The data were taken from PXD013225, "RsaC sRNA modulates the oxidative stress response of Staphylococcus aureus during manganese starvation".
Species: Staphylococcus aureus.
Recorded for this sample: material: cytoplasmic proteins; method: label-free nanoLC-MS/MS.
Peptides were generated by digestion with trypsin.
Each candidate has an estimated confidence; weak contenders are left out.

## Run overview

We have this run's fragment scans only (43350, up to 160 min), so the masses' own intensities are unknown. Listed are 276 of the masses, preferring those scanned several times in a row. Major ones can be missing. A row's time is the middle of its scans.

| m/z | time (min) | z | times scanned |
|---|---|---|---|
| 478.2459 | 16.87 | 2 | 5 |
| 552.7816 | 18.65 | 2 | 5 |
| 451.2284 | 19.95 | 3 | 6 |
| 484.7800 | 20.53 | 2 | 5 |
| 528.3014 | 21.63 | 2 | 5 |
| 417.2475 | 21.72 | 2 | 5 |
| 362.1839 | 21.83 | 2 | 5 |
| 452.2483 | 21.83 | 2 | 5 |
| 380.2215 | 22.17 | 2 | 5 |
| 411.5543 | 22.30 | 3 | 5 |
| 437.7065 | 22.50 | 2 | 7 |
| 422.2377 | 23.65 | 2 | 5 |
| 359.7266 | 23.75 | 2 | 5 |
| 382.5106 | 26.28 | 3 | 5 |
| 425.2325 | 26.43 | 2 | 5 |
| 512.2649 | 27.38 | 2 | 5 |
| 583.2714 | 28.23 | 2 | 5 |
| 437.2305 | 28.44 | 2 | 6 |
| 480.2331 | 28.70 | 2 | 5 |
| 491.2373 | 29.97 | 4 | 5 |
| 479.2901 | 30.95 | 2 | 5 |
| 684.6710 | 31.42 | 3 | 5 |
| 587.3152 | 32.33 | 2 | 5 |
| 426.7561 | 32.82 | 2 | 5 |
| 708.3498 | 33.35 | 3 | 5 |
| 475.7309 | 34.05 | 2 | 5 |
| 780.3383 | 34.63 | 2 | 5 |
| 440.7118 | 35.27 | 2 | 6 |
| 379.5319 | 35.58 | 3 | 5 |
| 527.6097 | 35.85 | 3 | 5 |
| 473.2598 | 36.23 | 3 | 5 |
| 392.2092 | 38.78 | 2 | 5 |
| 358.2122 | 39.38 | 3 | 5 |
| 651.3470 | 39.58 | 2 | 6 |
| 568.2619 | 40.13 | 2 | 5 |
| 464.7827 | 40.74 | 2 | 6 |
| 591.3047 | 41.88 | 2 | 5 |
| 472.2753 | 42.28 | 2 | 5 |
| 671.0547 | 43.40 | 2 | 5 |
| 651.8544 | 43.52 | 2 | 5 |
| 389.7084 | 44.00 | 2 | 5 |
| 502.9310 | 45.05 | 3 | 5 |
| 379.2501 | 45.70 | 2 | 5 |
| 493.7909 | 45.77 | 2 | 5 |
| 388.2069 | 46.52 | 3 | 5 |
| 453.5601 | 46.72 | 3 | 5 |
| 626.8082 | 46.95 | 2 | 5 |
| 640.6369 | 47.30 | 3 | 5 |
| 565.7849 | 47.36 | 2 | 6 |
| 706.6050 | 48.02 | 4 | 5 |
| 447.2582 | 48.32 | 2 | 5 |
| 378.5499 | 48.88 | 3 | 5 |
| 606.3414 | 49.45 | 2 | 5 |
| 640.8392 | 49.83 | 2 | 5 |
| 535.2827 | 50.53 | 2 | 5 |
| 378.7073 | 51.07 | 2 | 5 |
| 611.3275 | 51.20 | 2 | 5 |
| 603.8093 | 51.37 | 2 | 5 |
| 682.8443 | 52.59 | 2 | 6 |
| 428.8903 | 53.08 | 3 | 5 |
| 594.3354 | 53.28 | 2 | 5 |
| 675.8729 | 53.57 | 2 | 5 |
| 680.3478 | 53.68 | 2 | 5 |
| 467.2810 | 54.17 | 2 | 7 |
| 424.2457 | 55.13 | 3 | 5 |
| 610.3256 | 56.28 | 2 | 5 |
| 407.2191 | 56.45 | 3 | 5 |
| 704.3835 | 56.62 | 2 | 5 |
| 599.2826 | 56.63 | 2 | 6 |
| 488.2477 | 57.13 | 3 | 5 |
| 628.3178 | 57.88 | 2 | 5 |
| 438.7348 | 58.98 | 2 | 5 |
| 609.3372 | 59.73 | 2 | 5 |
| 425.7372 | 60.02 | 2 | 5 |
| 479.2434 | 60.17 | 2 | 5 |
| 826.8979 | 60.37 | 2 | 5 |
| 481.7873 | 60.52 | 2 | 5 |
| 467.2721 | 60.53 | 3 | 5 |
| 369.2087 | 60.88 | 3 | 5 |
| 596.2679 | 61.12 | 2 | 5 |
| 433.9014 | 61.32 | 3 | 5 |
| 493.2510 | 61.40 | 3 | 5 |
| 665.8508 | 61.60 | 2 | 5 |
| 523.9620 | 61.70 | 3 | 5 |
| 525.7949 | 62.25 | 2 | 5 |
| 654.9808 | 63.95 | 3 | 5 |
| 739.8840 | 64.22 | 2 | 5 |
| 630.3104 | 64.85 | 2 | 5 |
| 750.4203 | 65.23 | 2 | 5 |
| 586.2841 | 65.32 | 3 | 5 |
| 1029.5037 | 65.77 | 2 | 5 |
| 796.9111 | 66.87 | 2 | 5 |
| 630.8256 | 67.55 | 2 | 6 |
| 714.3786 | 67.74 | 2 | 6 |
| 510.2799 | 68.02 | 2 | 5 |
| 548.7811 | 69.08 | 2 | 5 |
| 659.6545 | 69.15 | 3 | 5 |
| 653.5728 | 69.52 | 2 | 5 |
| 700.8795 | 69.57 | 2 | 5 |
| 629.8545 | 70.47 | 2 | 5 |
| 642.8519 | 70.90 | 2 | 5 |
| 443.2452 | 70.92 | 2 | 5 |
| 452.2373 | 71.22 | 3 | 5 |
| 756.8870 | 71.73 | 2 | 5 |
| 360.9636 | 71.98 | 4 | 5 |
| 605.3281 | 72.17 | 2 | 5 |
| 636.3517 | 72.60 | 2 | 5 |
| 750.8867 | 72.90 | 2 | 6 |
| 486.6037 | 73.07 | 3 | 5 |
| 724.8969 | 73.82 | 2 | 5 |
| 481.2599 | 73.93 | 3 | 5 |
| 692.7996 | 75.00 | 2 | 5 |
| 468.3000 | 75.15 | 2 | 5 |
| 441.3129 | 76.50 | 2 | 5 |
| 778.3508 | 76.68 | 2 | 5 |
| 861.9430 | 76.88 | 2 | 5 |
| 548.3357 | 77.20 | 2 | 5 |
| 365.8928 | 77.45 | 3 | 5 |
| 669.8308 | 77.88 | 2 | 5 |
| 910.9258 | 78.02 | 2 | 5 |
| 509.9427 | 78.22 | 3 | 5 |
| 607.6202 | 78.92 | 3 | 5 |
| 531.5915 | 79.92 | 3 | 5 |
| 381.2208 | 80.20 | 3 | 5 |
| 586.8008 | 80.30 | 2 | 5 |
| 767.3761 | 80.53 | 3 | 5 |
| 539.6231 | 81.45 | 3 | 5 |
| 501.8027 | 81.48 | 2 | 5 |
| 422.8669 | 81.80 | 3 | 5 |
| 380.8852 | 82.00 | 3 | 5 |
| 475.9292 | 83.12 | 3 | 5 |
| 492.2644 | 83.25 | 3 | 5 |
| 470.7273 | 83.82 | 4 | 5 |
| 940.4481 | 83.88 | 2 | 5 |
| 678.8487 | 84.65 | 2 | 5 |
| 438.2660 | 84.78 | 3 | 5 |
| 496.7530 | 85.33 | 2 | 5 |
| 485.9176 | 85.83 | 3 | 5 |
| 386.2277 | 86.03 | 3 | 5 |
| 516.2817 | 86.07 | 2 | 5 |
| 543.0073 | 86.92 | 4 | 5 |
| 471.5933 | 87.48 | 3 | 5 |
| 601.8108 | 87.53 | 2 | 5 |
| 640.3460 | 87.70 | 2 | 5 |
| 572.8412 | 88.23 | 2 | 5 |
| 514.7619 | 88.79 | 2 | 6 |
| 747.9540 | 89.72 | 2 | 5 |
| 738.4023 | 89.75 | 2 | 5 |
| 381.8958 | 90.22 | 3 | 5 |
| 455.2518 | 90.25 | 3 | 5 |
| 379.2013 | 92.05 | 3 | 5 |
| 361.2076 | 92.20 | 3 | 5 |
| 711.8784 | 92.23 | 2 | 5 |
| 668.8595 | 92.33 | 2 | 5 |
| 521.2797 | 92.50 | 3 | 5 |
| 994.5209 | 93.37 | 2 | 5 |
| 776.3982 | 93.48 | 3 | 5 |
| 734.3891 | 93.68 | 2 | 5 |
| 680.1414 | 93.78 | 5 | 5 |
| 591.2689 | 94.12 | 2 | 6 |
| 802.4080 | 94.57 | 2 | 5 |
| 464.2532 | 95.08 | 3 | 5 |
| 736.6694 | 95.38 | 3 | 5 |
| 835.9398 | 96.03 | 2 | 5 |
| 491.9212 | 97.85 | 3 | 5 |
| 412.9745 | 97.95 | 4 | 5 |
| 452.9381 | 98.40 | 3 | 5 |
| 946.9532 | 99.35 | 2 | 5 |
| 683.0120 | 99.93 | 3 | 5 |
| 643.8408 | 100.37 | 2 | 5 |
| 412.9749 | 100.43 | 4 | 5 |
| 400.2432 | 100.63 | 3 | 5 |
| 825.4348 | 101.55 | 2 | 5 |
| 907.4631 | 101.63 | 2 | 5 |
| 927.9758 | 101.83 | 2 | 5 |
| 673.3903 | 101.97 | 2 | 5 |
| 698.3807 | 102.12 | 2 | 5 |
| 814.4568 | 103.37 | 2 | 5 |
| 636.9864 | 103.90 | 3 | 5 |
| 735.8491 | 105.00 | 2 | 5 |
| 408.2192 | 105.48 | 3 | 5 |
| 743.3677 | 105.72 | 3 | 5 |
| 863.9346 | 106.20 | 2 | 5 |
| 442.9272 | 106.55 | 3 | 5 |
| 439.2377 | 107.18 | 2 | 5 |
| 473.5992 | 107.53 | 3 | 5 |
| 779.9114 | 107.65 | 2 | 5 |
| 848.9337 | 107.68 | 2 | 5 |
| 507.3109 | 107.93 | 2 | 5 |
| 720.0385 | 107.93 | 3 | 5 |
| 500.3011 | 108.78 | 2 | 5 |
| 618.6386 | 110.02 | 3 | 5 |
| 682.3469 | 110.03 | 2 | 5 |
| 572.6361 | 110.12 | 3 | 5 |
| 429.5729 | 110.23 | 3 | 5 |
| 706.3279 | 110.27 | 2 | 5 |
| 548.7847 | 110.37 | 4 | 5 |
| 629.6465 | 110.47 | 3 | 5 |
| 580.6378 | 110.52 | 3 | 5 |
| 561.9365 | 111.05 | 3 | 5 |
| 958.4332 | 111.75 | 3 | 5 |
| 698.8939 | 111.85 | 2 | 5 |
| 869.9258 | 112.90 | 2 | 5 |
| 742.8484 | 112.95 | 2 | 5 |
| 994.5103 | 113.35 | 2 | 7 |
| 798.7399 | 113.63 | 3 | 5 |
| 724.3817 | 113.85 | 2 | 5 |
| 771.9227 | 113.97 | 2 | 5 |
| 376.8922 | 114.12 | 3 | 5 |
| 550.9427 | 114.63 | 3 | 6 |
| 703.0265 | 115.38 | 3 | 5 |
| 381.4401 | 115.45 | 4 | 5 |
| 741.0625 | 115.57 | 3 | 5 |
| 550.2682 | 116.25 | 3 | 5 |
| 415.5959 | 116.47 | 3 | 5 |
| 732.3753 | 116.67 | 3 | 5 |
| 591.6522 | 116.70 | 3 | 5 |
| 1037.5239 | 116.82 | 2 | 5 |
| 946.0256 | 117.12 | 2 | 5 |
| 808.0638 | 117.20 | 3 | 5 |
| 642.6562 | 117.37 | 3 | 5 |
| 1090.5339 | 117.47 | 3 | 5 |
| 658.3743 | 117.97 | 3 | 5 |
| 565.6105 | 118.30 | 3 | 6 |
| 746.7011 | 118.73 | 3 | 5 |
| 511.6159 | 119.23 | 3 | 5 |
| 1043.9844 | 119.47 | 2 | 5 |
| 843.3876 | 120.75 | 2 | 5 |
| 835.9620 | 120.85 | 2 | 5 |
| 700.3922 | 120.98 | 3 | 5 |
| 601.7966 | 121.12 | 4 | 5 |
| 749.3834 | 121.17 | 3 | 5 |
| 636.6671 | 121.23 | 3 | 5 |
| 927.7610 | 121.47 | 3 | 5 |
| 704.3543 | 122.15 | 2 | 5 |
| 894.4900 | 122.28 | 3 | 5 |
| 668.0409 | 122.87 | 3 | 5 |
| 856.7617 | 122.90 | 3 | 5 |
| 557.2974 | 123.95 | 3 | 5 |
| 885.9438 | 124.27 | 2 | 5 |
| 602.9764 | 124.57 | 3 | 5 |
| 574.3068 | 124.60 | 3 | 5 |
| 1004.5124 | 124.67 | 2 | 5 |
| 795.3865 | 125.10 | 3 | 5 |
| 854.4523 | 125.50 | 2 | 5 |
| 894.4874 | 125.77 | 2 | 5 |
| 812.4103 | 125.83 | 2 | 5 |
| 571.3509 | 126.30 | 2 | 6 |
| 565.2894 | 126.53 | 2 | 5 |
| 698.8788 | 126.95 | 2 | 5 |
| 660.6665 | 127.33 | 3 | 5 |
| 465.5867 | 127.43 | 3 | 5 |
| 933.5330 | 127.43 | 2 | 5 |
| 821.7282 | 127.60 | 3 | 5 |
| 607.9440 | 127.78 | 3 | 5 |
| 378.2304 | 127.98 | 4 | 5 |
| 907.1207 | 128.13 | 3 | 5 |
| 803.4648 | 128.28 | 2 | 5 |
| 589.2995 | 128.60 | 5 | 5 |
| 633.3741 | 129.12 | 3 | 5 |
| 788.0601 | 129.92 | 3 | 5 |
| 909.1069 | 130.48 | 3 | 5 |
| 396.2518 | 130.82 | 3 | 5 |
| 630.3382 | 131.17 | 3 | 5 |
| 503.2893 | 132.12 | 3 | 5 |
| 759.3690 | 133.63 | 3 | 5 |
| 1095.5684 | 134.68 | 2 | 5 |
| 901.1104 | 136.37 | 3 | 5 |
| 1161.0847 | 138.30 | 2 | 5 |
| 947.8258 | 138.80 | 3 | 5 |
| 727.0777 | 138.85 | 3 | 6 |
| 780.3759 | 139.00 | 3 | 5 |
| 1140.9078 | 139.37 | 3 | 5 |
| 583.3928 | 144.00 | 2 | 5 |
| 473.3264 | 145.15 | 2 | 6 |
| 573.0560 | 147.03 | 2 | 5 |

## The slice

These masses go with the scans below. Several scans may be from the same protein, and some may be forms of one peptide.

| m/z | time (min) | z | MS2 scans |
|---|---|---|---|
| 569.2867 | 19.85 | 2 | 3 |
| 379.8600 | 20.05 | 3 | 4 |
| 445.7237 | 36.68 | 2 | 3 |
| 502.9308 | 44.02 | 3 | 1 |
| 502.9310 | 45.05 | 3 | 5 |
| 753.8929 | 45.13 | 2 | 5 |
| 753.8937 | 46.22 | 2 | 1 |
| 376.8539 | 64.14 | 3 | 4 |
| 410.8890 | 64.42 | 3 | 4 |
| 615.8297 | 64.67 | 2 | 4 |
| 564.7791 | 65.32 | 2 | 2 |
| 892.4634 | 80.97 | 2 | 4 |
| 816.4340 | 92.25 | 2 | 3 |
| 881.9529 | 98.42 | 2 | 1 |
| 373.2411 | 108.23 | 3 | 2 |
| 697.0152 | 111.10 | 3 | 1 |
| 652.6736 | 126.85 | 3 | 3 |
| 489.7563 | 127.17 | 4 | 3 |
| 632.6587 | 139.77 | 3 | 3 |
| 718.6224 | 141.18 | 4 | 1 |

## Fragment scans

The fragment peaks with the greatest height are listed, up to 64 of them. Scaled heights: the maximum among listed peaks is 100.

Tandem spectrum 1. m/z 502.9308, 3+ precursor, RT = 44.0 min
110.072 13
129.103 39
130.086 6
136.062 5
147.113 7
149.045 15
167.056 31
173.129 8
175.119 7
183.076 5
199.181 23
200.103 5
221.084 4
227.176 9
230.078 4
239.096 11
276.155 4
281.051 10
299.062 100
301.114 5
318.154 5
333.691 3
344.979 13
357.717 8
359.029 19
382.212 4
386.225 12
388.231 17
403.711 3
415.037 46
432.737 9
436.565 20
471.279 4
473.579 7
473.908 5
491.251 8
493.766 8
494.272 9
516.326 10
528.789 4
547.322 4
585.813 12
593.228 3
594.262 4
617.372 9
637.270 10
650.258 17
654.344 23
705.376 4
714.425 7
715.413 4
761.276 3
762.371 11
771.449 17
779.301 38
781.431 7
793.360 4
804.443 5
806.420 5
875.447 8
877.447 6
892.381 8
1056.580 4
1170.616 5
Call: AQHNDAVGPTKGGVR
Probability: 0.99
Ion assignments: {"y1 +R": 175.119, "y4 +GGV": 388.231, "y5 +K": 516.326, "y6 +T": 617.372, "y7 +P": 714.425, "y7++": 357.717, "y8 +G": 771.449, "y8++": 386.225, "y10++ +AV": 471.279, "y11 +D": 1056.580, "y11++": 528.789, "y12 +N": 1170.616, "y12++": 585.813, "y13++ +H": 654.344, "y13+++": 436.565, "b2 +AQ": 200.103, "b6": 637.270, "b8 +VG": 793.360, "b2-NH3": 183.076, "internal NDA": 301.114, "imm(H)": 110.072}

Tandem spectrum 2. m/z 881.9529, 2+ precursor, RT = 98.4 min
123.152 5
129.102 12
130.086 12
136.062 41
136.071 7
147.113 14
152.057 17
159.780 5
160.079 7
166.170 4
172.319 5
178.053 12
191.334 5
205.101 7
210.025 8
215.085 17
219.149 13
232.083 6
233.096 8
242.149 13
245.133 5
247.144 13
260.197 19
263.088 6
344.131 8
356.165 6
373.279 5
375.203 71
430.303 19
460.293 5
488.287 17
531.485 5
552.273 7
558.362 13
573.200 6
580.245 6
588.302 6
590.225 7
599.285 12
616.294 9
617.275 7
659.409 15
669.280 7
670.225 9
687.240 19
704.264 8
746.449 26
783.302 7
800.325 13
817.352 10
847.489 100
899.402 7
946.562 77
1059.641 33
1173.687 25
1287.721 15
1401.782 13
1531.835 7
Call: MTENNNLVTSTQGIIK
Probability: 0.99
Ion assignments: {"y1 +K": 147.113, "y2 +I": 260.197, "y3 +I": 373.279, "y4 +G": 430.303, "y5 +Q": 558.362, "y6 +T": 659.409, "y7 +S": 746.449, "y8 +T": 847.489, "y9 +V": 946.562, "y10 +L": 1059.641, "y11 +N": 1173.687, "y12 +N": 1287.721, "y13 +N": 1401.782, "b2 +MT": 233.096, "b5 +ENN": 590.225, "b6 +N": 704.264, "b7 +L": 817.352, "y1-H2O": 129.102, "y1-NH3": 130.086, "b2-H2O": 215.085, "b3-H2O": 344.131, "b5-NH3": 573.200, "b6-NH3": 687.240, "b7-NH3": 800.325, "b8-NH3": 899.402, "a2": 205.101}

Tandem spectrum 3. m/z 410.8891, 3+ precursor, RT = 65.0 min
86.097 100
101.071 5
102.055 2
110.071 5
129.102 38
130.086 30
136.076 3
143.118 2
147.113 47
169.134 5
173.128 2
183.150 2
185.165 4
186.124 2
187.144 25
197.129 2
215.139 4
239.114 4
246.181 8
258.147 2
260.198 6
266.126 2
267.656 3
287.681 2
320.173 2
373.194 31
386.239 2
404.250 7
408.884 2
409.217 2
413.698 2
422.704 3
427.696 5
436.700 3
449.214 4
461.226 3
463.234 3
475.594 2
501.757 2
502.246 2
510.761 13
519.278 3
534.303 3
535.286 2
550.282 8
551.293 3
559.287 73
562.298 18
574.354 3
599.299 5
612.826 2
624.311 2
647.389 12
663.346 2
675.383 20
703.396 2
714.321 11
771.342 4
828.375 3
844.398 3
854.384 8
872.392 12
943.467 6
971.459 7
Call: IPVRMDDGTVK
Probability: 0.99
Ion assignments: {"y1 +K": 147.113, "y2 +V": 246.181, "y4 +GT": 404.250, "y5 +D": 519.278, "y8++ +RMD": 461.226, "y9++ +V": 510.761, "y10++ +P": 559.287, "y10+++": 373.194, "y1-H2O": 129.102, "y1-NH3": 130.086, "y4-H2O": 386.239, "y5-NH3": 502.246, "y9-H2O++": 501.757, "y10-H2O++": 550.282, "a2": 183.150, "internal PV-CO": 169.134, "internal PV": 197.129, "internal GTV": 258.147, "internal PVRMD": 599.299, "internal PVRMDD": 714.321, "imm(L/I)": 86.097}

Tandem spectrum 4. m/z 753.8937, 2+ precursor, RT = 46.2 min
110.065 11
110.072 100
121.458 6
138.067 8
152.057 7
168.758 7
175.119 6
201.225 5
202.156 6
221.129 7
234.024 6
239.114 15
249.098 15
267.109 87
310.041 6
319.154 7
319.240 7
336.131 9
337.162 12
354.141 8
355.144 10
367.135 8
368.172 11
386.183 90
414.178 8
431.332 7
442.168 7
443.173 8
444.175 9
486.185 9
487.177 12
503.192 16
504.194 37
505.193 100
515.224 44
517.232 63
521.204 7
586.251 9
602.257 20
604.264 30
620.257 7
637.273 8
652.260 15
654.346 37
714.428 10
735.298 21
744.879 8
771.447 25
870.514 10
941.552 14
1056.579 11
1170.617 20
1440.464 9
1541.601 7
Same neutral mass as scan 1, in a different charge state, but 2 min later. Shared peaks include scan 1's b6, y1, y7, y8, y11, y12 and y13++.
Call: AQHNDAVGPTKGGVR
Probability: 0.99
Ion assignments: {"y1 +R": 175.119, "y7": 714.428, "y8 +G": 771.447, "y9 +V": 870.514, "y10 +A": 941.552, "y11 +D": 1056.579, "y12 +N": 1170.617, "y13++ +H": 654.346, "b3 +AQH": 337.162, "b6 +NDA": 637.273, "b3-H2O": 319.154, "precursor-H2O++": 744.879, "internal HND": 367.135, "imm(H)": 110.072}

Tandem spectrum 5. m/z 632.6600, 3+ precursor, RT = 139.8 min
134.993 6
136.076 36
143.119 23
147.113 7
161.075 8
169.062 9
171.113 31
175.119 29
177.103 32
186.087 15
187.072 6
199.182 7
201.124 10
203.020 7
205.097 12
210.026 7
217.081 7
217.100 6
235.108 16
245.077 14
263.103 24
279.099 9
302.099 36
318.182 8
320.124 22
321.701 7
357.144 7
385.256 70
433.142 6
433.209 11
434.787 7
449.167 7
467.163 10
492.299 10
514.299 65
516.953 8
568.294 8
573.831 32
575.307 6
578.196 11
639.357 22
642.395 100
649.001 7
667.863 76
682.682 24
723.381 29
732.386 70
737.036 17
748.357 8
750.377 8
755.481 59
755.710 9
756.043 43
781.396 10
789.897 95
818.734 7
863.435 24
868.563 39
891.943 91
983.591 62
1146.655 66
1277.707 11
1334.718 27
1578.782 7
Call: LGFDEGMYDLIKEPLR
Probability: 0.99
Ion assignments: {"y1 +R": 175.119, "y3 +PL": 385.256, "y4 +E": 514.299, "y5 +K": 642.395, "y5++": 321.701, "y6 +I": 755.481, "y7 +L": 868.563, "y7++": 434.787, "y8 +D": 983.591, "y8++": 492.299, "y9 +Y": 1146.655, "y9++": 573.831, "y10 +M": 1277.707, "y10++": 639.357, "y11 +G": 1334.718, "y11++": 667.863, "y12++ +E": 732.386, "y13 +D": 1578.782, "y13++": 789.897, "y14++ +F": 863.435, "y15++ +G": 891.943, "b2 +LG": 171.113, "b3 +F": 318.182, "b4 +D": 433.209, "y12-H2O++": 723.381, "a2": 143.119, "internal EG-H2O": 169.062, "internal GF-CO": 177.103, "internal EG": 187.072, "internal GF": 205.097, "internal DE-CO": 217.081, "internal FD-CO": 235.108, "internal DE": 245.077, "internal FD": 263.103, "internal YD": 279.099, "internal DEG": 302.099, "internal GFD": 320.124, "internal DEGM": 433.142, "internal GFDE": 449.167, "internal GMYD": 467.163, "imm(Y)": 136.076}

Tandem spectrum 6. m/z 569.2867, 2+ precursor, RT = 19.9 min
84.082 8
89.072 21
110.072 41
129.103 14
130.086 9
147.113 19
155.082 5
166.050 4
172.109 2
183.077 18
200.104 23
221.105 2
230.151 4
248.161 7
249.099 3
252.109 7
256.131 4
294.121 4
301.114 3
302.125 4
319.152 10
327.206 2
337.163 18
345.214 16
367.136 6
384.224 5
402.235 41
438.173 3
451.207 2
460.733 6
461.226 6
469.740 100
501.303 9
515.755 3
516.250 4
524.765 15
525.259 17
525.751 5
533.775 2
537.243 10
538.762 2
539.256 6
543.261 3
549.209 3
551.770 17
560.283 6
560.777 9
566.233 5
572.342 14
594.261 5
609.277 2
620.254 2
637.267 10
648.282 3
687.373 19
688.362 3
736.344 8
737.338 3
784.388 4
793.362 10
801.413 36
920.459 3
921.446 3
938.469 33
Relative to scan 1, the neutral mass is about 369.21 Da lighter. The peaks in common include that scan's b2, b6 and b8. Shifted by that mass: that scan's y5 to 147.113 (y1 here), y6 to 248.161 (y2 here), y7 to 345.214 (y3 here), y8 to 402.235 (y4 here), y11 to 687.373 (y7 here).
Call: AQHNDAVGPTK
Probability: 0.99
Ion assignments: {"y1 +K": 147.113, "y2 +T": 248.161, "y3 +P": 345.214, "y4 +G": 402.235, "y5 +V": 501.303, "y6 +A": 572.342, "y7 +D": 687.373, "y8 +N": 801.413, "y9 +H": 938.469, "y9++": 469.740, "b2 +AQ": 200.104, "b3 +H": 337.163, "b4 +N": 451.207, "b5 +D": 566.233, "b6 +A": 637.267, "b7 +V": 736.344, "b8 +G": 793.362, "y1-H2O": 129.103, "y1-NH3": 130.086, "y2-H2O": 230.151, "y3-H2O": 327.206, "y4-H2O": 384.224, "y8-NH3": 784.388, "y9-H2O": 920.459, "y9-NH3": 921.446, "y9-H2O++": 460.733, "y9-NH3++": 461.226, "y10-H2O++": 524.765, "y10-NH3++": 525.259, "b2-NH3": 183.077, "b3-H2O": 319.152, "b5-NH3": 549.209, "a2": 172.109, "a6": 609.277, "precursor-H2O++": 560.283, "precursor-NH3++": 560.777, "internal GP": 155.082, "internal HN": 252.109, "internal GPT": 256.131, "internal NDA": 301.114, "internal HND": 367.136, "internal HNDA": 438.173, "imm(K-NH3)": 84.082, "imm(H)": 110.072}

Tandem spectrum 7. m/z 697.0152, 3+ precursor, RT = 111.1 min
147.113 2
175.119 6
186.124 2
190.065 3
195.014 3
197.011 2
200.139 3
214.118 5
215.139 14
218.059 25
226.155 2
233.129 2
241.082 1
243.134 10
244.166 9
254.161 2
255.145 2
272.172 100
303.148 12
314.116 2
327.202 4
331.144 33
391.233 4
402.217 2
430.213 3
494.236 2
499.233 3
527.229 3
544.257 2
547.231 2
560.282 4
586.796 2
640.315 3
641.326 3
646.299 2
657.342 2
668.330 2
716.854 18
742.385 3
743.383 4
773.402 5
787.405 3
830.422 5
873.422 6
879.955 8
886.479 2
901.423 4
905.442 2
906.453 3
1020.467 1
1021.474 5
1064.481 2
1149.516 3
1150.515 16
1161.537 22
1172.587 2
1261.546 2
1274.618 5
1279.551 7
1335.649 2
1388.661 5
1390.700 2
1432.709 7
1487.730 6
Call: C[+57.0215]GIVNLPYGGGKGGIVC[+57.0215]DPR
Probability: 0.99
Ion assignments: {"y1 +R": 175.119, "y2 +P": 272.172, "y4 +C[+57.0215]D": 547.231, "y5 +V": 646.299, "y8 +GGI": 873.422, "y12": 1172.587, "y12++": 586.796, "y13 +Y": 1335.649, "y13++": 668.330, "y14 +P": 1432.709, "y14++": 716.854, "y15++ +L": 773.402, "y16++ +N": 830.422, "y17++ +V": 879.955, "b2 +C[+57.0215]G": 218.059, "b3 +I": 331.144, "b4 +V": 430.213, "b5 +N": 544.257, "b6 +L": 657.342, "y2-H2O": 254.161, "y2-NH3": 255.145, "b5-NH3": 527.229, "b6-NH3": 640.315, "a2": 190.065, "a3": 303.148, "a4": 402.217, "internal GK": 186.124, "internal VN": 214.118, "internal IVN": 327.202, "internal PYGGGK": 560.282}
Probable co-eluting peptide: IEEDYTSYFPK, 2+, precursor 696.32. Ions: y1 147.113, b2 243.134, y2 244.166, y3 391.233, y5 641.326, y7 905.442, y8 1020.467, y9 1149.516

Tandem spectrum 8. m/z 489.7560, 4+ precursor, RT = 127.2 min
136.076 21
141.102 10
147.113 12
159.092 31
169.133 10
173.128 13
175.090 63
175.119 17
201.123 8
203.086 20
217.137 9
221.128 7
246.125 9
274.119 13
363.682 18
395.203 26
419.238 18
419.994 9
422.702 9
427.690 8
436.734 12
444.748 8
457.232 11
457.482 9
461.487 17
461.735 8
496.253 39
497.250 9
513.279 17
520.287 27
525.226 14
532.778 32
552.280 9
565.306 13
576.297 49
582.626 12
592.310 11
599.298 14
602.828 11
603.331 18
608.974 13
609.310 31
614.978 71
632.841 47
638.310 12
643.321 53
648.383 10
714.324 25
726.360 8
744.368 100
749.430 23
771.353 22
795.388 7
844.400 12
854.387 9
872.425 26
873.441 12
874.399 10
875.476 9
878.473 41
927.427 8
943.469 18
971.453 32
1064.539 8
Call: IPVRMDDGTVKTFTGYR
Probability: 0.99
Ion assignments: {"y1 +R": 175.119, "y3 +GY": 395.203, "y4 +T": 496.253, "y5 +F": 643.321, "y6 +T": 744.368, "y7++ +K": 436.734, "y10++ +GTV": 565.306, "y15++": 873.441, "y15+++": 582.626, "y16+++ +P": 614.978, "y16++++": 461.487, "y6-H2O": 726.360, "y6-H2O++": 363.682, "internal PVRMD": 599.298, "internal PVRMDD": 714.324, "imm(Y)": 136.076, "y16++++ 13C": 461.735}

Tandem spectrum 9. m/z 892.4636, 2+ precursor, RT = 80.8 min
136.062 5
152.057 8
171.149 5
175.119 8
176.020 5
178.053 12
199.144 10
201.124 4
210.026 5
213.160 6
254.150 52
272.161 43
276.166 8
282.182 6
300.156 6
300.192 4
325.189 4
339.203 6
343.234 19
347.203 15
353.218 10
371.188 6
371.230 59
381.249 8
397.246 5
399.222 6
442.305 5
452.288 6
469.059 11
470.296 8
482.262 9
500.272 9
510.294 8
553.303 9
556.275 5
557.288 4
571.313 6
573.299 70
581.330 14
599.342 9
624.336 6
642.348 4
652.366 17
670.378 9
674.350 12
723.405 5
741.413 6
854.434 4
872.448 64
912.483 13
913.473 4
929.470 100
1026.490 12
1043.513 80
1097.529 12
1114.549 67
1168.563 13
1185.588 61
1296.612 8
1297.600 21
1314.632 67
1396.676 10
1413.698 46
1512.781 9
Call: ASIVVEAANGPTTPEATR
Probability: 0.99
Ion assignments: {"y1 +R": 175.119, "y2 +T": 276.166, "y3 +A": 347.203, "y5 +PE": 573.299, "y6 +T": 674.350, "y8 +PT": 872.448, "y9 +G": 929.470, "y10 +N": 1043.513, "y11 +A": 1114.549, "y12 +A": 1185.588, "y13 +E": 1314.632, "y14 +V": 1413.698, "y15 +V": 1512.781, "b3 +ASI": 272.161, "b4 +V": 371.230, "b5 +V": 470.296, "b6 +E": 599.342, "b7 +A": 670.378, "b8 +A": 741.413, "b10 +NG": 912.483, "y5-NH3": 556.275, "y8-H2O": 854.434, "y10-NH3": 1026.490, "y11-NH3": 1097.529, "y12-NH3": 1168.563, "y13-H2O": 1296.612, "y13-NH3": 1297.600, "y14-NH3": 1396.676, "b3-H2O": 254.150, "b4-H2O": 353.218, "b5-H2O": 452.288, "b6-H2O": 581.330, "b7-H2O": 652.366, "b8-H2O": 723.405, "a4": 343.234, "a5": 442.305, "internal VV-CO": 171.149, "internal VV": 199.144, "internal SI": 201.124, "internal IV": 213.160, "internal SIV-H2O": 282.182, "internal VEA": 300.156, "internal SIV": 300.192, "internal VVEA": 399.222}

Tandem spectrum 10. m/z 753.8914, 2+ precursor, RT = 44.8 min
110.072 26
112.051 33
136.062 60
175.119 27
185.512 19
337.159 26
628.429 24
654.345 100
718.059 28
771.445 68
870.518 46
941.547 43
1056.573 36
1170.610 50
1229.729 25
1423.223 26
Same neutral mass as scan 1, at another charge. The peaks in common include scan 1's y1, y8, y11, y12 and y13++.
Call: AQHNDAVGPTKGGVR
Probability: 0.99
Ion assignments: {"y1 +R": 175.119, "y8": 771.445, "y9 +V": 870.518, "y10 +A": 941.547, "y11 +D": 1056.573, "y12 +N": 1170.610, "y13++ +H": 654.345, "b3 +AQH": 337.159, "imm(H)": 110.072}

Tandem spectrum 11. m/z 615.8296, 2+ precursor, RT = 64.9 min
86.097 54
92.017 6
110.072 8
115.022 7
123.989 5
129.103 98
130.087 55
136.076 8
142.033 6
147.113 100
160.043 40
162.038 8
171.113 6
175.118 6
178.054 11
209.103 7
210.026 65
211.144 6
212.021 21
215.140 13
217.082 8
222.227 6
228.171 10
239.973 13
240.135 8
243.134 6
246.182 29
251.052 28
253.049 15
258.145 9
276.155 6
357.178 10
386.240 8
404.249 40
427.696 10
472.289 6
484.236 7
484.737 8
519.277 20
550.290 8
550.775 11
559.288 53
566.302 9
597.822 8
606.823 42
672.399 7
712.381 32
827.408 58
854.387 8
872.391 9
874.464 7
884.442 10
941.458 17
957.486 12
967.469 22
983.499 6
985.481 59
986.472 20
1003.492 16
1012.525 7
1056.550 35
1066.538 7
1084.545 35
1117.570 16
The same neutral mass as scan 3, at another charge and at about the same time. Shared peaks include that scan's y1, y2, y4, y5 and y10++.
Call: IPVRMDDGTVK
Probability: 0.99
Ion assignments: {"y1 +K": 147.113, "y2 +V": 246.182, "y4 +GT": 404.249, "y5 +D": 519.277, "y10": 1117.570, "y10++": 559.288, "b2 +IP": 211.144, "b6": 712.381, "b7 +D": 827.408, "b9 +GT": 985.481, "b10 +V": 1084.545, "y1-H2O": 129.103, "y1-NH3": 130.087, "y2-H2O": 228.171, "y4-H2O": 386.240, "y9-NH3": 1003.492, "y10-NH3++": 550.775, "b9-H2O": 967.469, "b9-H2O++": 484.236, "b10-H2O": 1066.538, "a9": 957.486, "a10": 1056.550, "precursor-H2O++": 606.823, "internal GTV-H2O": 240.135, "internal GTV": 258.145, "imm(L/I)": 86.097, "b9-H2O++ 13C": 484.737}

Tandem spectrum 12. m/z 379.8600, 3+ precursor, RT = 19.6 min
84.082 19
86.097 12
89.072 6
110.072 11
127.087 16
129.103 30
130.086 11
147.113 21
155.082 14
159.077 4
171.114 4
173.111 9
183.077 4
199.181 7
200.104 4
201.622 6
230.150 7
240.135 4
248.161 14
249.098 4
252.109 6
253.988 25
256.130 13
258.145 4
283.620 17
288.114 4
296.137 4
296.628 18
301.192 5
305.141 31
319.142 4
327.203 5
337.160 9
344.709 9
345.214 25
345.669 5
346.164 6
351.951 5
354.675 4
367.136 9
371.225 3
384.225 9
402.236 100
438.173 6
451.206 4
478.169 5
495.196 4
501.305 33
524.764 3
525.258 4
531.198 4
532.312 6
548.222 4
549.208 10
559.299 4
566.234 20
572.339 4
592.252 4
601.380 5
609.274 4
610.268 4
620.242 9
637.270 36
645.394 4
The same neutral mass as scan 6, at another charge and at about the same time. Recurring here: scan 6's b5, b6, y1, y2, y3, y4, y5 and y6.
Call: AQHNDAVGPTK
Probability: 0.99
Ion assignments: {"y1 +K": 147.113, "y2 +T": 248.161, "y3 +P": 345.214, "y3++": 173.111, "y4 +G": 402.236, "y4++": 201.622, "y5 +V": 501.305, "y6 +A": 572.339, "b2 +AQ": 200.104, "b3 +H": 337.160, "b4 +N": 451.206, "b5 +D": 566.234, "b5++": 283.620, "b6 +A": 637.270, "b6++": 319.142, "y1-H2O": 129.103, "y1-NH3": 130.086, "y2-H2O": 230.150, "y3-H2O": 327.203, "y4-H2O": 384.225, "y10-H2O++": 524.764, "y10-NH3++": 525.258, "b2-NH3": 183.077, "b5-H2O": 548.222, "b5-NH3": 549.208, "b6-NH3": 620.242, "a6": 609.274, "internal GP-CO": 127.087, "internal GP": 155.082, "internal AV": 171.114, "internal HN": 252.109, "internal GPT": 256.130, "internal HND": 367.136, "internal HNDA": 438.173, "internal QHND": 495.196, "imm(K-NH3)": 84.082, "imm(H)": 110.072}

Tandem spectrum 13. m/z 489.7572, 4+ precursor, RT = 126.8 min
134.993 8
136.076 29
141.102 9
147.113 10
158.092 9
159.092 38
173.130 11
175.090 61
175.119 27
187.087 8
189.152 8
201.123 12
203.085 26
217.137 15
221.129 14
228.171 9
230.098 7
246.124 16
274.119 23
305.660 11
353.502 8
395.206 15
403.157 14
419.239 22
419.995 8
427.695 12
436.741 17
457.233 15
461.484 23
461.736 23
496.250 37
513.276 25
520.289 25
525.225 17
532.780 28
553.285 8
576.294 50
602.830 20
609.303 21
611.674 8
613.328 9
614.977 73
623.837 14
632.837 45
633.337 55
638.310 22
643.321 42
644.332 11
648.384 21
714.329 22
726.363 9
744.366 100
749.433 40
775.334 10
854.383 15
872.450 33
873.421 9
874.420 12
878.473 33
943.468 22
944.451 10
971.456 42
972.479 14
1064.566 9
Same precursor as scan 8 and at about the same time. The peaks in common include that scan's y1, y3, y4, y5, y6, y7++, y16+++ and y16++++.
Call: IPVRMDDGTVKTFTGYR
Probability: 0.99
Ion assignments: {"y1 +R": 175.119, "y3 +GY": 395.206, "y4 +T": 496.250, "y5 +F": 643.321, "y6 +T": 744.366, "y7++ +K": 436.741, "y16+++": 614.977, "y16++++": 461.484, "y1-NH3": 158.092, "y6-H2O": 726.363, "internal PVRMDD": 714.329, "imm(Y)": 136.076, "y16++++ 13C": 461.736}

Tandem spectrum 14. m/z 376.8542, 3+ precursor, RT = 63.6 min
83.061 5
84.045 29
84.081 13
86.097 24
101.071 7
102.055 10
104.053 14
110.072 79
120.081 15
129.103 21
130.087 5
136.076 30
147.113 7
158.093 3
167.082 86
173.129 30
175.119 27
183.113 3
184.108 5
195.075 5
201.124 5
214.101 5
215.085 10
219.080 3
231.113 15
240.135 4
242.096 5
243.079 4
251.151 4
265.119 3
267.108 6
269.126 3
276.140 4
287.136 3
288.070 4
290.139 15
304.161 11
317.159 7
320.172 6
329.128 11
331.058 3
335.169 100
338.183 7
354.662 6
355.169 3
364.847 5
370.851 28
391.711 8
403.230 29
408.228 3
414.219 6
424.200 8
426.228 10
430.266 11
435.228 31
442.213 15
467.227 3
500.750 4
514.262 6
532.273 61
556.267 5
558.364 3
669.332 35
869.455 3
Call: QMSIHEVER
Probability: 0.99
Ion assignments: {"y1 +R": 175.119, "y2 +E": 304.161, "y3 +V": 403.230, "y4 +E": 532.273, "y5 +H": 669.332, "y5++": 335.169, "y6++ +I": 391.711, "y7 +S": 869.455, "y7++": 435.228, "y8++ +M": 500.750, "y1-NH3": 158.093, "y2-NH3": 287.136, "y4-H2O": 514.262, "y7-H2O++": 426.228, "b2-H2O": 242.096, "b2-NH3": 243.079, "b3-H2O": 329.128, "b4-H2O": 442.213, "b5-H2O++": 290.139, "b6-H2O++": 354.662, "a1": 101.071, "precursor-H2O+++": 370.851, "internal SI-CO": 173.129, "internal SI-H2O": 183.113, "internal SI": 201.124, "internal MS": 219.080, "internal IH": 251.151, "internal HE": 267.108, "internal SIH-H2O": 320.172, "internal SIH": 338.183, "internal SIHE": 467.227, "imm(E-H2O)": 84.045, "imm(L/I)": 86.097, "imm(E)": 102.055, "imm(M)": 104.053, "imm(H)": 110.072}

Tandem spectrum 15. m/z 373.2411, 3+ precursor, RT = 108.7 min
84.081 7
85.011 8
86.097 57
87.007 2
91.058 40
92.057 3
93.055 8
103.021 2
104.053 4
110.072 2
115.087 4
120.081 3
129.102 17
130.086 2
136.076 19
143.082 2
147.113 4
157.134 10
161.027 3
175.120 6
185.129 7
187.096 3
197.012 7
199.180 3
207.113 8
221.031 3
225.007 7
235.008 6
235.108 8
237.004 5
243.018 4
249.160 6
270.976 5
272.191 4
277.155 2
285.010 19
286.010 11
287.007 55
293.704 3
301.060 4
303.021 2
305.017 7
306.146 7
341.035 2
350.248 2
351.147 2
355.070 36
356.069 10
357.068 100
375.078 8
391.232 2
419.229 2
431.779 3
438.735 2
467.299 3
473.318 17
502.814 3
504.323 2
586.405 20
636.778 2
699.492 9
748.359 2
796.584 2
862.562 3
Call: LAAYIIGIKR
Probability: 0.99
Ion assignments: {"y1 +R": 175.120, "y4 +GIK": 473.318, "y5 +I": 586.405, "y5++": 293.704, "y6 +I": 699.492, "y6++": 350.248, "y7 +Y": 862.562, "y7++": 431.779, "y8++ +A": 467.299, "y9++ +A": 502.814, "b2 +LA": 185.129, "b4 +AY": 419.229, "a2": 157.134, "a4": 391.232, "internal AAY": 306.146, "imm(K-NH3)": 84.081, "imm(L/I)": 86.097, "imm(Y)": 136.076}

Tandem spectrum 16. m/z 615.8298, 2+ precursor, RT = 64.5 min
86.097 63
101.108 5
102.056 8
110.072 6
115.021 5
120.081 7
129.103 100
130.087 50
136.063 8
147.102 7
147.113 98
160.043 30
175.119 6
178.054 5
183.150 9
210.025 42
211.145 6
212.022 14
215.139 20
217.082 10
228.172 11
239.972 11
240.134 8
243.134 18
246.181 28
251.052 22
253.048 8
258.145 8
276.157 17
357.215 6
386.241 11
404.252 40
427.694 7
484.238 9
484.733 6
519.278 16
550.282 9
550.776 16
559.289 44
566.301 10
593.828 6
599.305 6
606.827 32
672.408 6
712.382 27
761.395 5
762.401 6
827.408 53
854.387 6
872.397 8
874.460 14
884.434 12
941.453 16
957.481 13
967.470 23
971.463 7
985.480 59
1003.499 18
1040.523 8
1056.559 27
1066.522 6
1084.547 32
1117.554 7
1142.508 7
The same precursor as scan 11 and at about the same time. The peaks in common include that scan's b7, b9, b10, y1, y2, y4, y5 and y10++.
Call: IPVRMDDGTVK
Probability: 0.99
Ion assignments: {"y1 +K": 147.113, "y2 +V": 246.181, "y4 +GT": 404.252, "y5 +D": 519.278, "y10++": 559.289, "b2 +IP": 211.145, "b6": 712.382, "b7 +D": 827.408, "b8 +G": 884.434, "b9 +T": 985.480, "b10 +V": 1084.547, "y1-H2O": 129.103, "y1-NH3": 130.087, "y2-H2O": 228.172, "y4-H2O": 386.241, "y9-NH3": 1003.499, "y10-H2O++": 550.282, "y10-NH3++": 550.776, "b9-H2O": 967.470, "b9-H2O++": 484.238, "b9-NH3++": 484.733, "a2": 183.150, "a9": 957.481, "a10": 1056.559, "precursor-H2O++": 606.827, "internal GTV-H2O": 240.134, "internal GTV": 258.145, "imm(L/I)": 86.097, "imm(K)": 101.108}

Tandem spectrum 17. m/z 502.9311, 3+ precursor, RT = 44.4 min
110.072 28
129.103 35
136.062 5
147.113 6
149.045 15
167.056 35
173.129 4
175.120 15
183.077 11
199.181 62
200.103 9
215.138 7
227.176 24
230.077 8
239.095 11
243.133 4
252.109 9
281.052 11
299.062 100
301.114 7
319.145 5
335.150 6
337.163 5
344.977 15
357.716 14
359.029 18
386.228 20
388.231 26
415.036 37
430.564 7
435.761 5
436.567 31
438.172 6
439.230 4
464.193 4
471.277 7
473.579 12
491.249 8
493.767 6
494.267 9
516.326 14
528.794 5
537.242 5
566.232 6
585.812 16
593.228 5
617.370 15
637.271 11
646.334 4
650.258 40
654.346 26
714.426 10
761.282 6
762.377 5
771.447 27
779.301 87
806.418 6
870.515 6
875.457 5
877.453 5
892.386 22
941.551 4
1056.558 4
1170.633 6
The same precursor as scan 1 and at about the same time. Shared peaks include that scan's y8, y8++, y10++, y11++, y12, y12++, y13++ and y13+++.
Call: AQHNDAVGPTKGGVR
Probability: 0.99
Ion assignments: {"y1 +R": 175.120, "y4 +GGV": 388.231, "y5 +K": 516.326, "y6 +T": 617.370, "y7 +P": 714.426, "y7++": 357.716, "y8 +G": 771.447, "y8++": 386.228, "y9 +V": 870.515, "y9++": 435.761, "y10 +A": 941.551, "y10++": 471.277, "y11++ +D": 528.794, "y12 +N": 1170.633, "y12++": 585.812, "y13++ +H": 654.346, "y13+++": 436.567, "b2 +AQ": 200.103, "b3 +H": 337.163, "b5 +ND": 566.232, "b6 +A": 637.271, "b2-NH3": 183.077, "internal NDA": 301.114, "internal HNDA": 438.172, "imm(H)": 110.072}
Probable co-eluting peptide: LLEGEEC[+57.0215]R, 2+, precursor 503.24. Ions: b2 227.176, y2 335.150, y3 464.193, y5 650.258, y6 779.301, y7 892.386

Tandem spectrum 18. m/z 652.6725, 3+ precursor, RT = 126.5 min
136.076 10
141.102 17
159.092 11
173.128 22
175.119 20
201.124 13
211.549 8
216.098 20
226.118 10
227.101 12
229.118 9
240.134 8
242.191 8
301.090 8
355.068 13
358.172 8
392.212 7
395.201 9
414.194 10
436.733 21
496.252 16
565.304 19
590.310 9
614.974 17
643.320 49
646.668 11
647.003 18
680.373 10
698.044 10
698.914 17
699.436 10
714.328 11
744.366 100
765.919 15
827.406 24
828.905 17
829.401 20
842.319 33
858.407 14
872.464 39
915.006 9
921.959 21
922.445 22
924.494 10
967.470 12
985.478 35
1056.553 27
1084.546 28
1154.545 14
The same neutral mass as scan 8, at another charge. Recurring here: scan 8's y1, y3, y4, y5, y6, y7++, y10++ and y16+++.
Call: IPVRMDDGTVKTFTGYR
Probability: 0.99
Ion assignments: {"y1 +R": 175.119, "y3 +GY": 395.201, "y4 +T": 496.252, "y5 +F": 643.320, "y6 +T": 744.366, "y7 +K": 872.464, "y7++": 436.733, "y10++ +GTV": 565.304, "y16++": 921.959, "y16+++": 614.974, "b7": 827.406, "b9 +GT": 985.478, "b10 +V": 1084.546, "b9-H2O": 967.470, "a10": 1056.553, "precursor-H2O+++": 646.668, "precursor-NH3+++": 647.003, "internal TV-CO": 173.128, "internal TV": 201.124, "internal PVRMDD": 714.328, "imm(Y)": 136.076}

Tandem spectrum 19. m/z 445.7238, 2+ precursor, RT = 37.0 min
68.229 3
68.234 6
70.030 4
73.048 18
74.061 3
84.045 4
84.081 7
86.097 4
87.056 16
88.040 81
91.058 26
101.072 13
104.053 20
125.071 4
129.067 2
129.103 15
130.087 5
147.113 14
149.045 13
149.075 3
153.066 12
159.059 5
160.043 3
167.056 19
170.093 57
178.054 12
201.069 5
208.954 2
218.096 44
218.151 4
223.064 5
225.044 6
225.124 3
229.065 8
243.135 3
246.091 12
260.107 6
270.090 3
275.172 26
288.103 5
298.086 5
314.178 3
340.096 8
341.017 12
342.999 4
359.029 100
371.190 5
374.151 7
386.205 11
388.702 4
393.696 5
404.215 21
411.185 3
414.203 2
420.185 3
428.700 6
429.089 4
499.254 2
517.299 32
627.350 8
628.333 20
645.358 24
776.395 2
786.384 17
Call: NMQIEGAK
Probability: 0.99
Ion assignments: {"y1 +K": 147.113, "y2 +A": 218.151, "y3 +G": 275.172, "y4 +E": 404.215, "y5 +I": 517.299, "y6 +Q": 645.358, "y7 +M": 776.395, "y7++": 388.702, "b2 +NM": 246.091, "b3 +Q": 374.151, "y1-H2O": 129.103, "y1-NH3": 130.087, "y4-H2O": 386.205, "y6-H2O": 627.350, "y6-NH3": 628.333, "y6-H2O++": 314.178, "b2-NH3": 229.065, "a1": 87.056, "a2": 218.096, "internal QIE": 371.190, "imm(E-H2O)": 84.045, "imm(K-NH3)": 84.081, "imm(L/I)": 86.097, "imm(Q)": 101.072, "imm(M)": 104.053}

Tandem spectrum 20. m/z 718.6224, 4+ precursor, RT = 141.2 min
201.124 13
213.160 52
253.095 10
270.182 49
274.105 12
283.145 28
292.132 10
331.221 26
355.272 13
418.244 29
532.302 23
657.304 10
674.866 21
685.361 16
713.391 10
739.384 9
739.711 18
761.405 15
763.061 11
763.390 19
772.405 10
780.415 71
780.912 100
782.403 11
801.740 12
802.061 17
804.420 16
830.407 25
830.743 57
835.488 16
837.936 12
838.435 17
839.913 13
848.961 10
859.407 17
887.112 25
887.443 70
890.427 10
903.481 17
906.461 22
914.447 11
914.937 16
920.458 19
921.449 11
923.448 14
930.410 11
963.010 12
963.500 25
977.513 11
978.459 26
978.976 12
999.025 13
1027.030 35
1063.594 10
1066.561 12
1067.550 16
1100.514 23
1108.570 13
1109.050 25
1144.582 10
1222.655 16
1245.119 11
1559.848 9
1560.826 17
Call: IVGISDAYGALHDPNGLDIDYLLDRR
Probability: 0.99
Ion assignments: {"y2 +RR": 331.221, "y6": 835.488, "y6++": 418.244, "y8 +ID": 1063.594, "y8++": 532.302, "y11++ +GLD": 674.866, "y13 +PN": 1559.848, "y13++": 780.415, "y14++ +D": 837.936, "y15++ +H": 906.461, "y16++ +L": 963.010, "y18++ +GA": 1027.030, "y19++ +Y": 1108.570, "y19+++": 739.384, "y20+++ +A": 763.061, "y22++ +SD": 1245.119, "y22+++": 830.407, "y24+++ +GI": 887.112, "b2 +IV": 213.160, "b3 +G": 270.182, "b17-H2O++": 838.435, "internal SDA": 274.105, "internal AYG": 292.132, "y20+++ 13C": 763.390, "y13++ 13C": 780.912, "y22+++ 13C": 830.743, "y24+++ 13C": 887.443}

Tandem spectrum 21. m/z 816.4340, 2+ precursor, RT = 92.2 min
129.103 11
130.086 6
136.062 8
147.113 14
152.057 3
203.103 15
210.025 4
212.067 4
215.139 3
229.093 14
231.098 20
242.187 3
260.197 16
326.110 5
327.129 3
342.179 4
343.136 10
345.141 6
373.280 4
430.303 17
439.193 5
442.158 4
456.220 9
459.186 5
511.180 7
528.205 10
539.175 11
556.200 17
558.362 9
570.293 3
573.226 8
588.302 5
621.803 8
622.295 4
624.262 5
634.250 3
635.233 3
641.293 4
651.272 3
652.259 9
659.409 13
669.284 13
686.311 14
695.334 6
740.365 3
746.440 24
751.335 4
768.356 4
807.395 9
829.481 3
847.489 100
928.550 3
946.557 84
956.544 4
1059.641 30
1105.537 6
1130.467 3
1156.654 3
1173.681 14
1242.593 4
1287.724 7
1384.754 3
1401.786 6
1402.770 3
Compared with scan 2, the neutral mass is about 131.04 Da lighter. Shared peaks include scan 2's y5, y6, y7, y8, y9, y10, y11 and y12. Shifted by that mass: that scan's b5 to 459.186 (b4 here), b6 to 573.226 (b5 here), b7 to 686.311 (b6 here).
Call: TENNNLVTSTQGIIK
Probability: 0.99
Ion assignments: {"y1 +K": 147.113, "y2 +I": 260.197, "y3 +I": 373.280, "y4 +G": 430.303, "y5 +Q": 558.362, "y6 +T": 659.409, "y7 +S": 746.440, "y8 +T": 847.489, "y9 +V": 946.557, "y10 +L": 1059.641, "y11 +N": 1173.681, "y12 +N": 1287.724, "b2 +TE": 231.098, "b3 +N": 345.141, "b4 +N": 459.186, "b5 +N": 573.226, "b6 +L": 686.311, "y1-H2O": 129.103, "y1-NH3": 130.086, "y2-H2O": 242.187, "y8-H2O": 829.481, "y9-H2O": 928.550, "y11-NH3": 1156.654, "y13-NH3": 1384.754, "b3-H2O": 327.129, "b4-NH3": 442.158, "b5-NH3": 556.200, "b6-NH3": 669.284, "b7-NH3": 768.356, "a2": 203.103, "internal NN": 229.093, "internal NNL": 342.179, "internal NNN": 343.136, "internal NNNL": 456.220}

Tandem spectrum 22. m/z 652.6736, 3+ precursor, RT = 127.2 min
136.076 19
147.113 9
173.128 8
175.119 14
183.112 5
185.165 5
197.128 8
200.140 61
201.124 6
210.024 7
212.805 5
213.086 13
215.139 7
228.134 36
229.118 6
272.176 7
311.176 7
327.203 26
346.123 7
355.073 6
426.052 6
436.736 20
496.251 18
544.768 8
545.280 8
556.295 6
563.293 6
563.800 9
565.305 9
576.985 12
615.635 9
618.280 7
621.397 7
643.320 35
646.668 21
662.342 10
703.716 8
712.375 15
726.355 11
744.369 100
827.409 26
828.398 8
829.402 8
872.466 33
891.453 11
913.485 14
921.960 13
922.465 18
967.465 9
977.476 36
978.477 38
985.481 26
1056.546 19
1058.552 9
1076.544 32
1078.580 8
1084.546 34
The same neutral mass as scan 13, at another charge and at about the same time. The peaks in common include that scan's y1, y4, y5, y6 and y7++.
Call: IPVRMDDGTVKTFTGYR
Probability: 0.99
Ion assignments: {"y1 +R": 175.119, "y4 +TGY": 496.251, "y5 +F": 643.320, "y6 +T": 744.369, "y7 +K": 872.466, "y7++": 436.736, "y10++ +GTV": 565.305, "y16++": 921.960, "b6": 712.375, "b7 +D": 827.409, "b9 +GT": 985.481, "b10 +V": 1084.546, "b16++": 891.453, "y6-H2O": 726.355, "y10-H2O++": 556.295, "b9-H2O": 967.465, "a10": 1056.546, "precursor-H2O+++": 646.668, "internal TV-CO": 173.128, "internal TV-H2O": 183.112, "internal PV": 197.128, "internal TV": 201.124, "imm(Y)": 136.076, "y16++ 13C": 922.465}

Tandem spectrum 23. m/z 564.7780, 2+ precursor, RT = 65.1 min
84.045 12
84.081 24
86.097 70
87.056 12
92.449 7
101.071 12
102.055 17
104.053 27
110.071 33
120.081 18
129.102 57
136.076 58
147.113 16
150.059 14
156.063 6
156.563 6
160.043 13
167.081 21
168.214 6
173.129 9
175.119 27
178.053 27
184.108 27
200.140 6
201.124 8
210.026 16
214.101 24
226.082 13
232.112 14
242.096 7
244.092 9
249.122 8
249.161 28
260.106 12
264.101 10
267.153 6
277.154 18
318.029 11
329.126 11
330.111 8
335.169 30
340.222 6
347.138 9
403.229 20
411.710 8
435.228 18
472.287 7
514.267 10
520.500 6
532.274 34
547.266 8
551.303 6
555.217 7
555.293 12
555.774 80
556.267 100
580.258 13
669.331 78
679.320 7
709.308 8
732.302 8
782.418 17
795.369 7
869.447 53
Same neutral mass as scan 14, in a different charge state, but 2 min later. The peaks in common include scan 14's y1, y3, y4, y5, y5++, y7 and y7++.
Call: QMSIHEVER
Probability: 0.99
Ion assignments: {"y1 +R": 175.119, "y3 +VE": 403.229, "y4 +E": 532.274, "y5 +H": 669.331, "y5++": 335.169, "y6 +I": 782.418, "y7 +S": 869.447, "y7++": 435.228, "b2 +QM": 260.106, "b3 +S": 347.138, "y4-H2O": 514.267, "b2-H2O": 242.096, "b3-H2O": 329.126, "b3-NH3": 330.111, "b5-NH3": 580.258, "a1": 101.071, "a2": 232.112, "precursor-H2O++": 555.774, "precursor-NH3++": 556.267, "internal SI-CO": 173.129, "internal SI": 201.124, "imm(E-H2O)": 84.045, "imm(L/I)": 86.097, "imm(E)": 102.055, "imm(M)": 104.053, "imm(H)": 110.071}

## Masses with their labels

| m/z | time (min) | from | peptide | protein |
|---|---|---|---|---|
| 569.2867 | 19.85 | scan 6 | AQHNDAVGPTK | gluD |
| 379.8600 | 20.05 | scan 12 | AQHNDAVGPTK | gluD |
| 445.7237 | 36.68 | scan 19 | NMQIEGAK | gluD |
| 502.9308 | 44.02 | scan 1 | AQHNDAVGPTKGGVR | gluD |
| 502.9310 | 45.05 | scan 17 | AQHNDAVGPTKGGVR | gluD |
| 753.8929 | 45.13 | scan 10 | AQHNDAVGPTKGGVR | gluD |
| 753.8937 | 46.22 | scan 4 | AQHNDAVGPTKGGVR | gluD |
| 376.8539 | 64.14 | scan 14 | QMSIHEVER | gluD |
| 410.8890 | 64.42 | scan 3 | IPVRMDDGTVK | gluD |
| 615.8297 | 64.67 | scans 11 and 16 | IPVRMDDGTVK | gluD |
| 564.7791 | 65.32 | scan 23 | QMSIHEVER | gluD |
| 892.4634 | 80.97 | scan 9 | ASIVVEAANGPTTPEATR | gluD |
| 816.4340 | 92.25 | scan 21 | TENNNLVTSTQGIIK | gluD |
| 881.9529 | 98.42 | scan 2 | MTENNNLVTSTQGIIK | gluD |
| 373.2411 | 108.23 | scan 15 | LAAYIIGIKR | gluD |
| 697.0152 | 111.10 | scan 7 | C[+57.0215]GIVNLPYGGGKGGIVC[+57.0215]DPR | gluD |
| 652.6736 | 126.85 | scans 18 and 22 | IPVRMDDGTVKTFTGYR | gluD |
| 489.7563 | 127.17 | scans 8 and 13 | IPVRMDDGTVKTFTGYR | gluD |
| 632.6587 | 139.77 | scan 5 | LGFDEGMYDLIKEPLR | gluD |
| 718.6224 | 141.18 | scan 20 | IVGISDAYGALHDPNGLDIDYLLDRR | gluD |

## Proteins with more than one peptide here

- Scans 1, 2, 3, 4, 5, 6, 7, 8, 9, 10, 11, 12, 13, 14, 15, 16, 17, 18, 19, 20, 21, 22 and 23: 13 peptides of NAD-specific glutamate dehydrogenase (gluD, Q99VD0). These scans cover residues 1-16, 22-37, 43-74, 95-123, 206-213, 237-262, 308-325 and 394-403 of its 414 residues.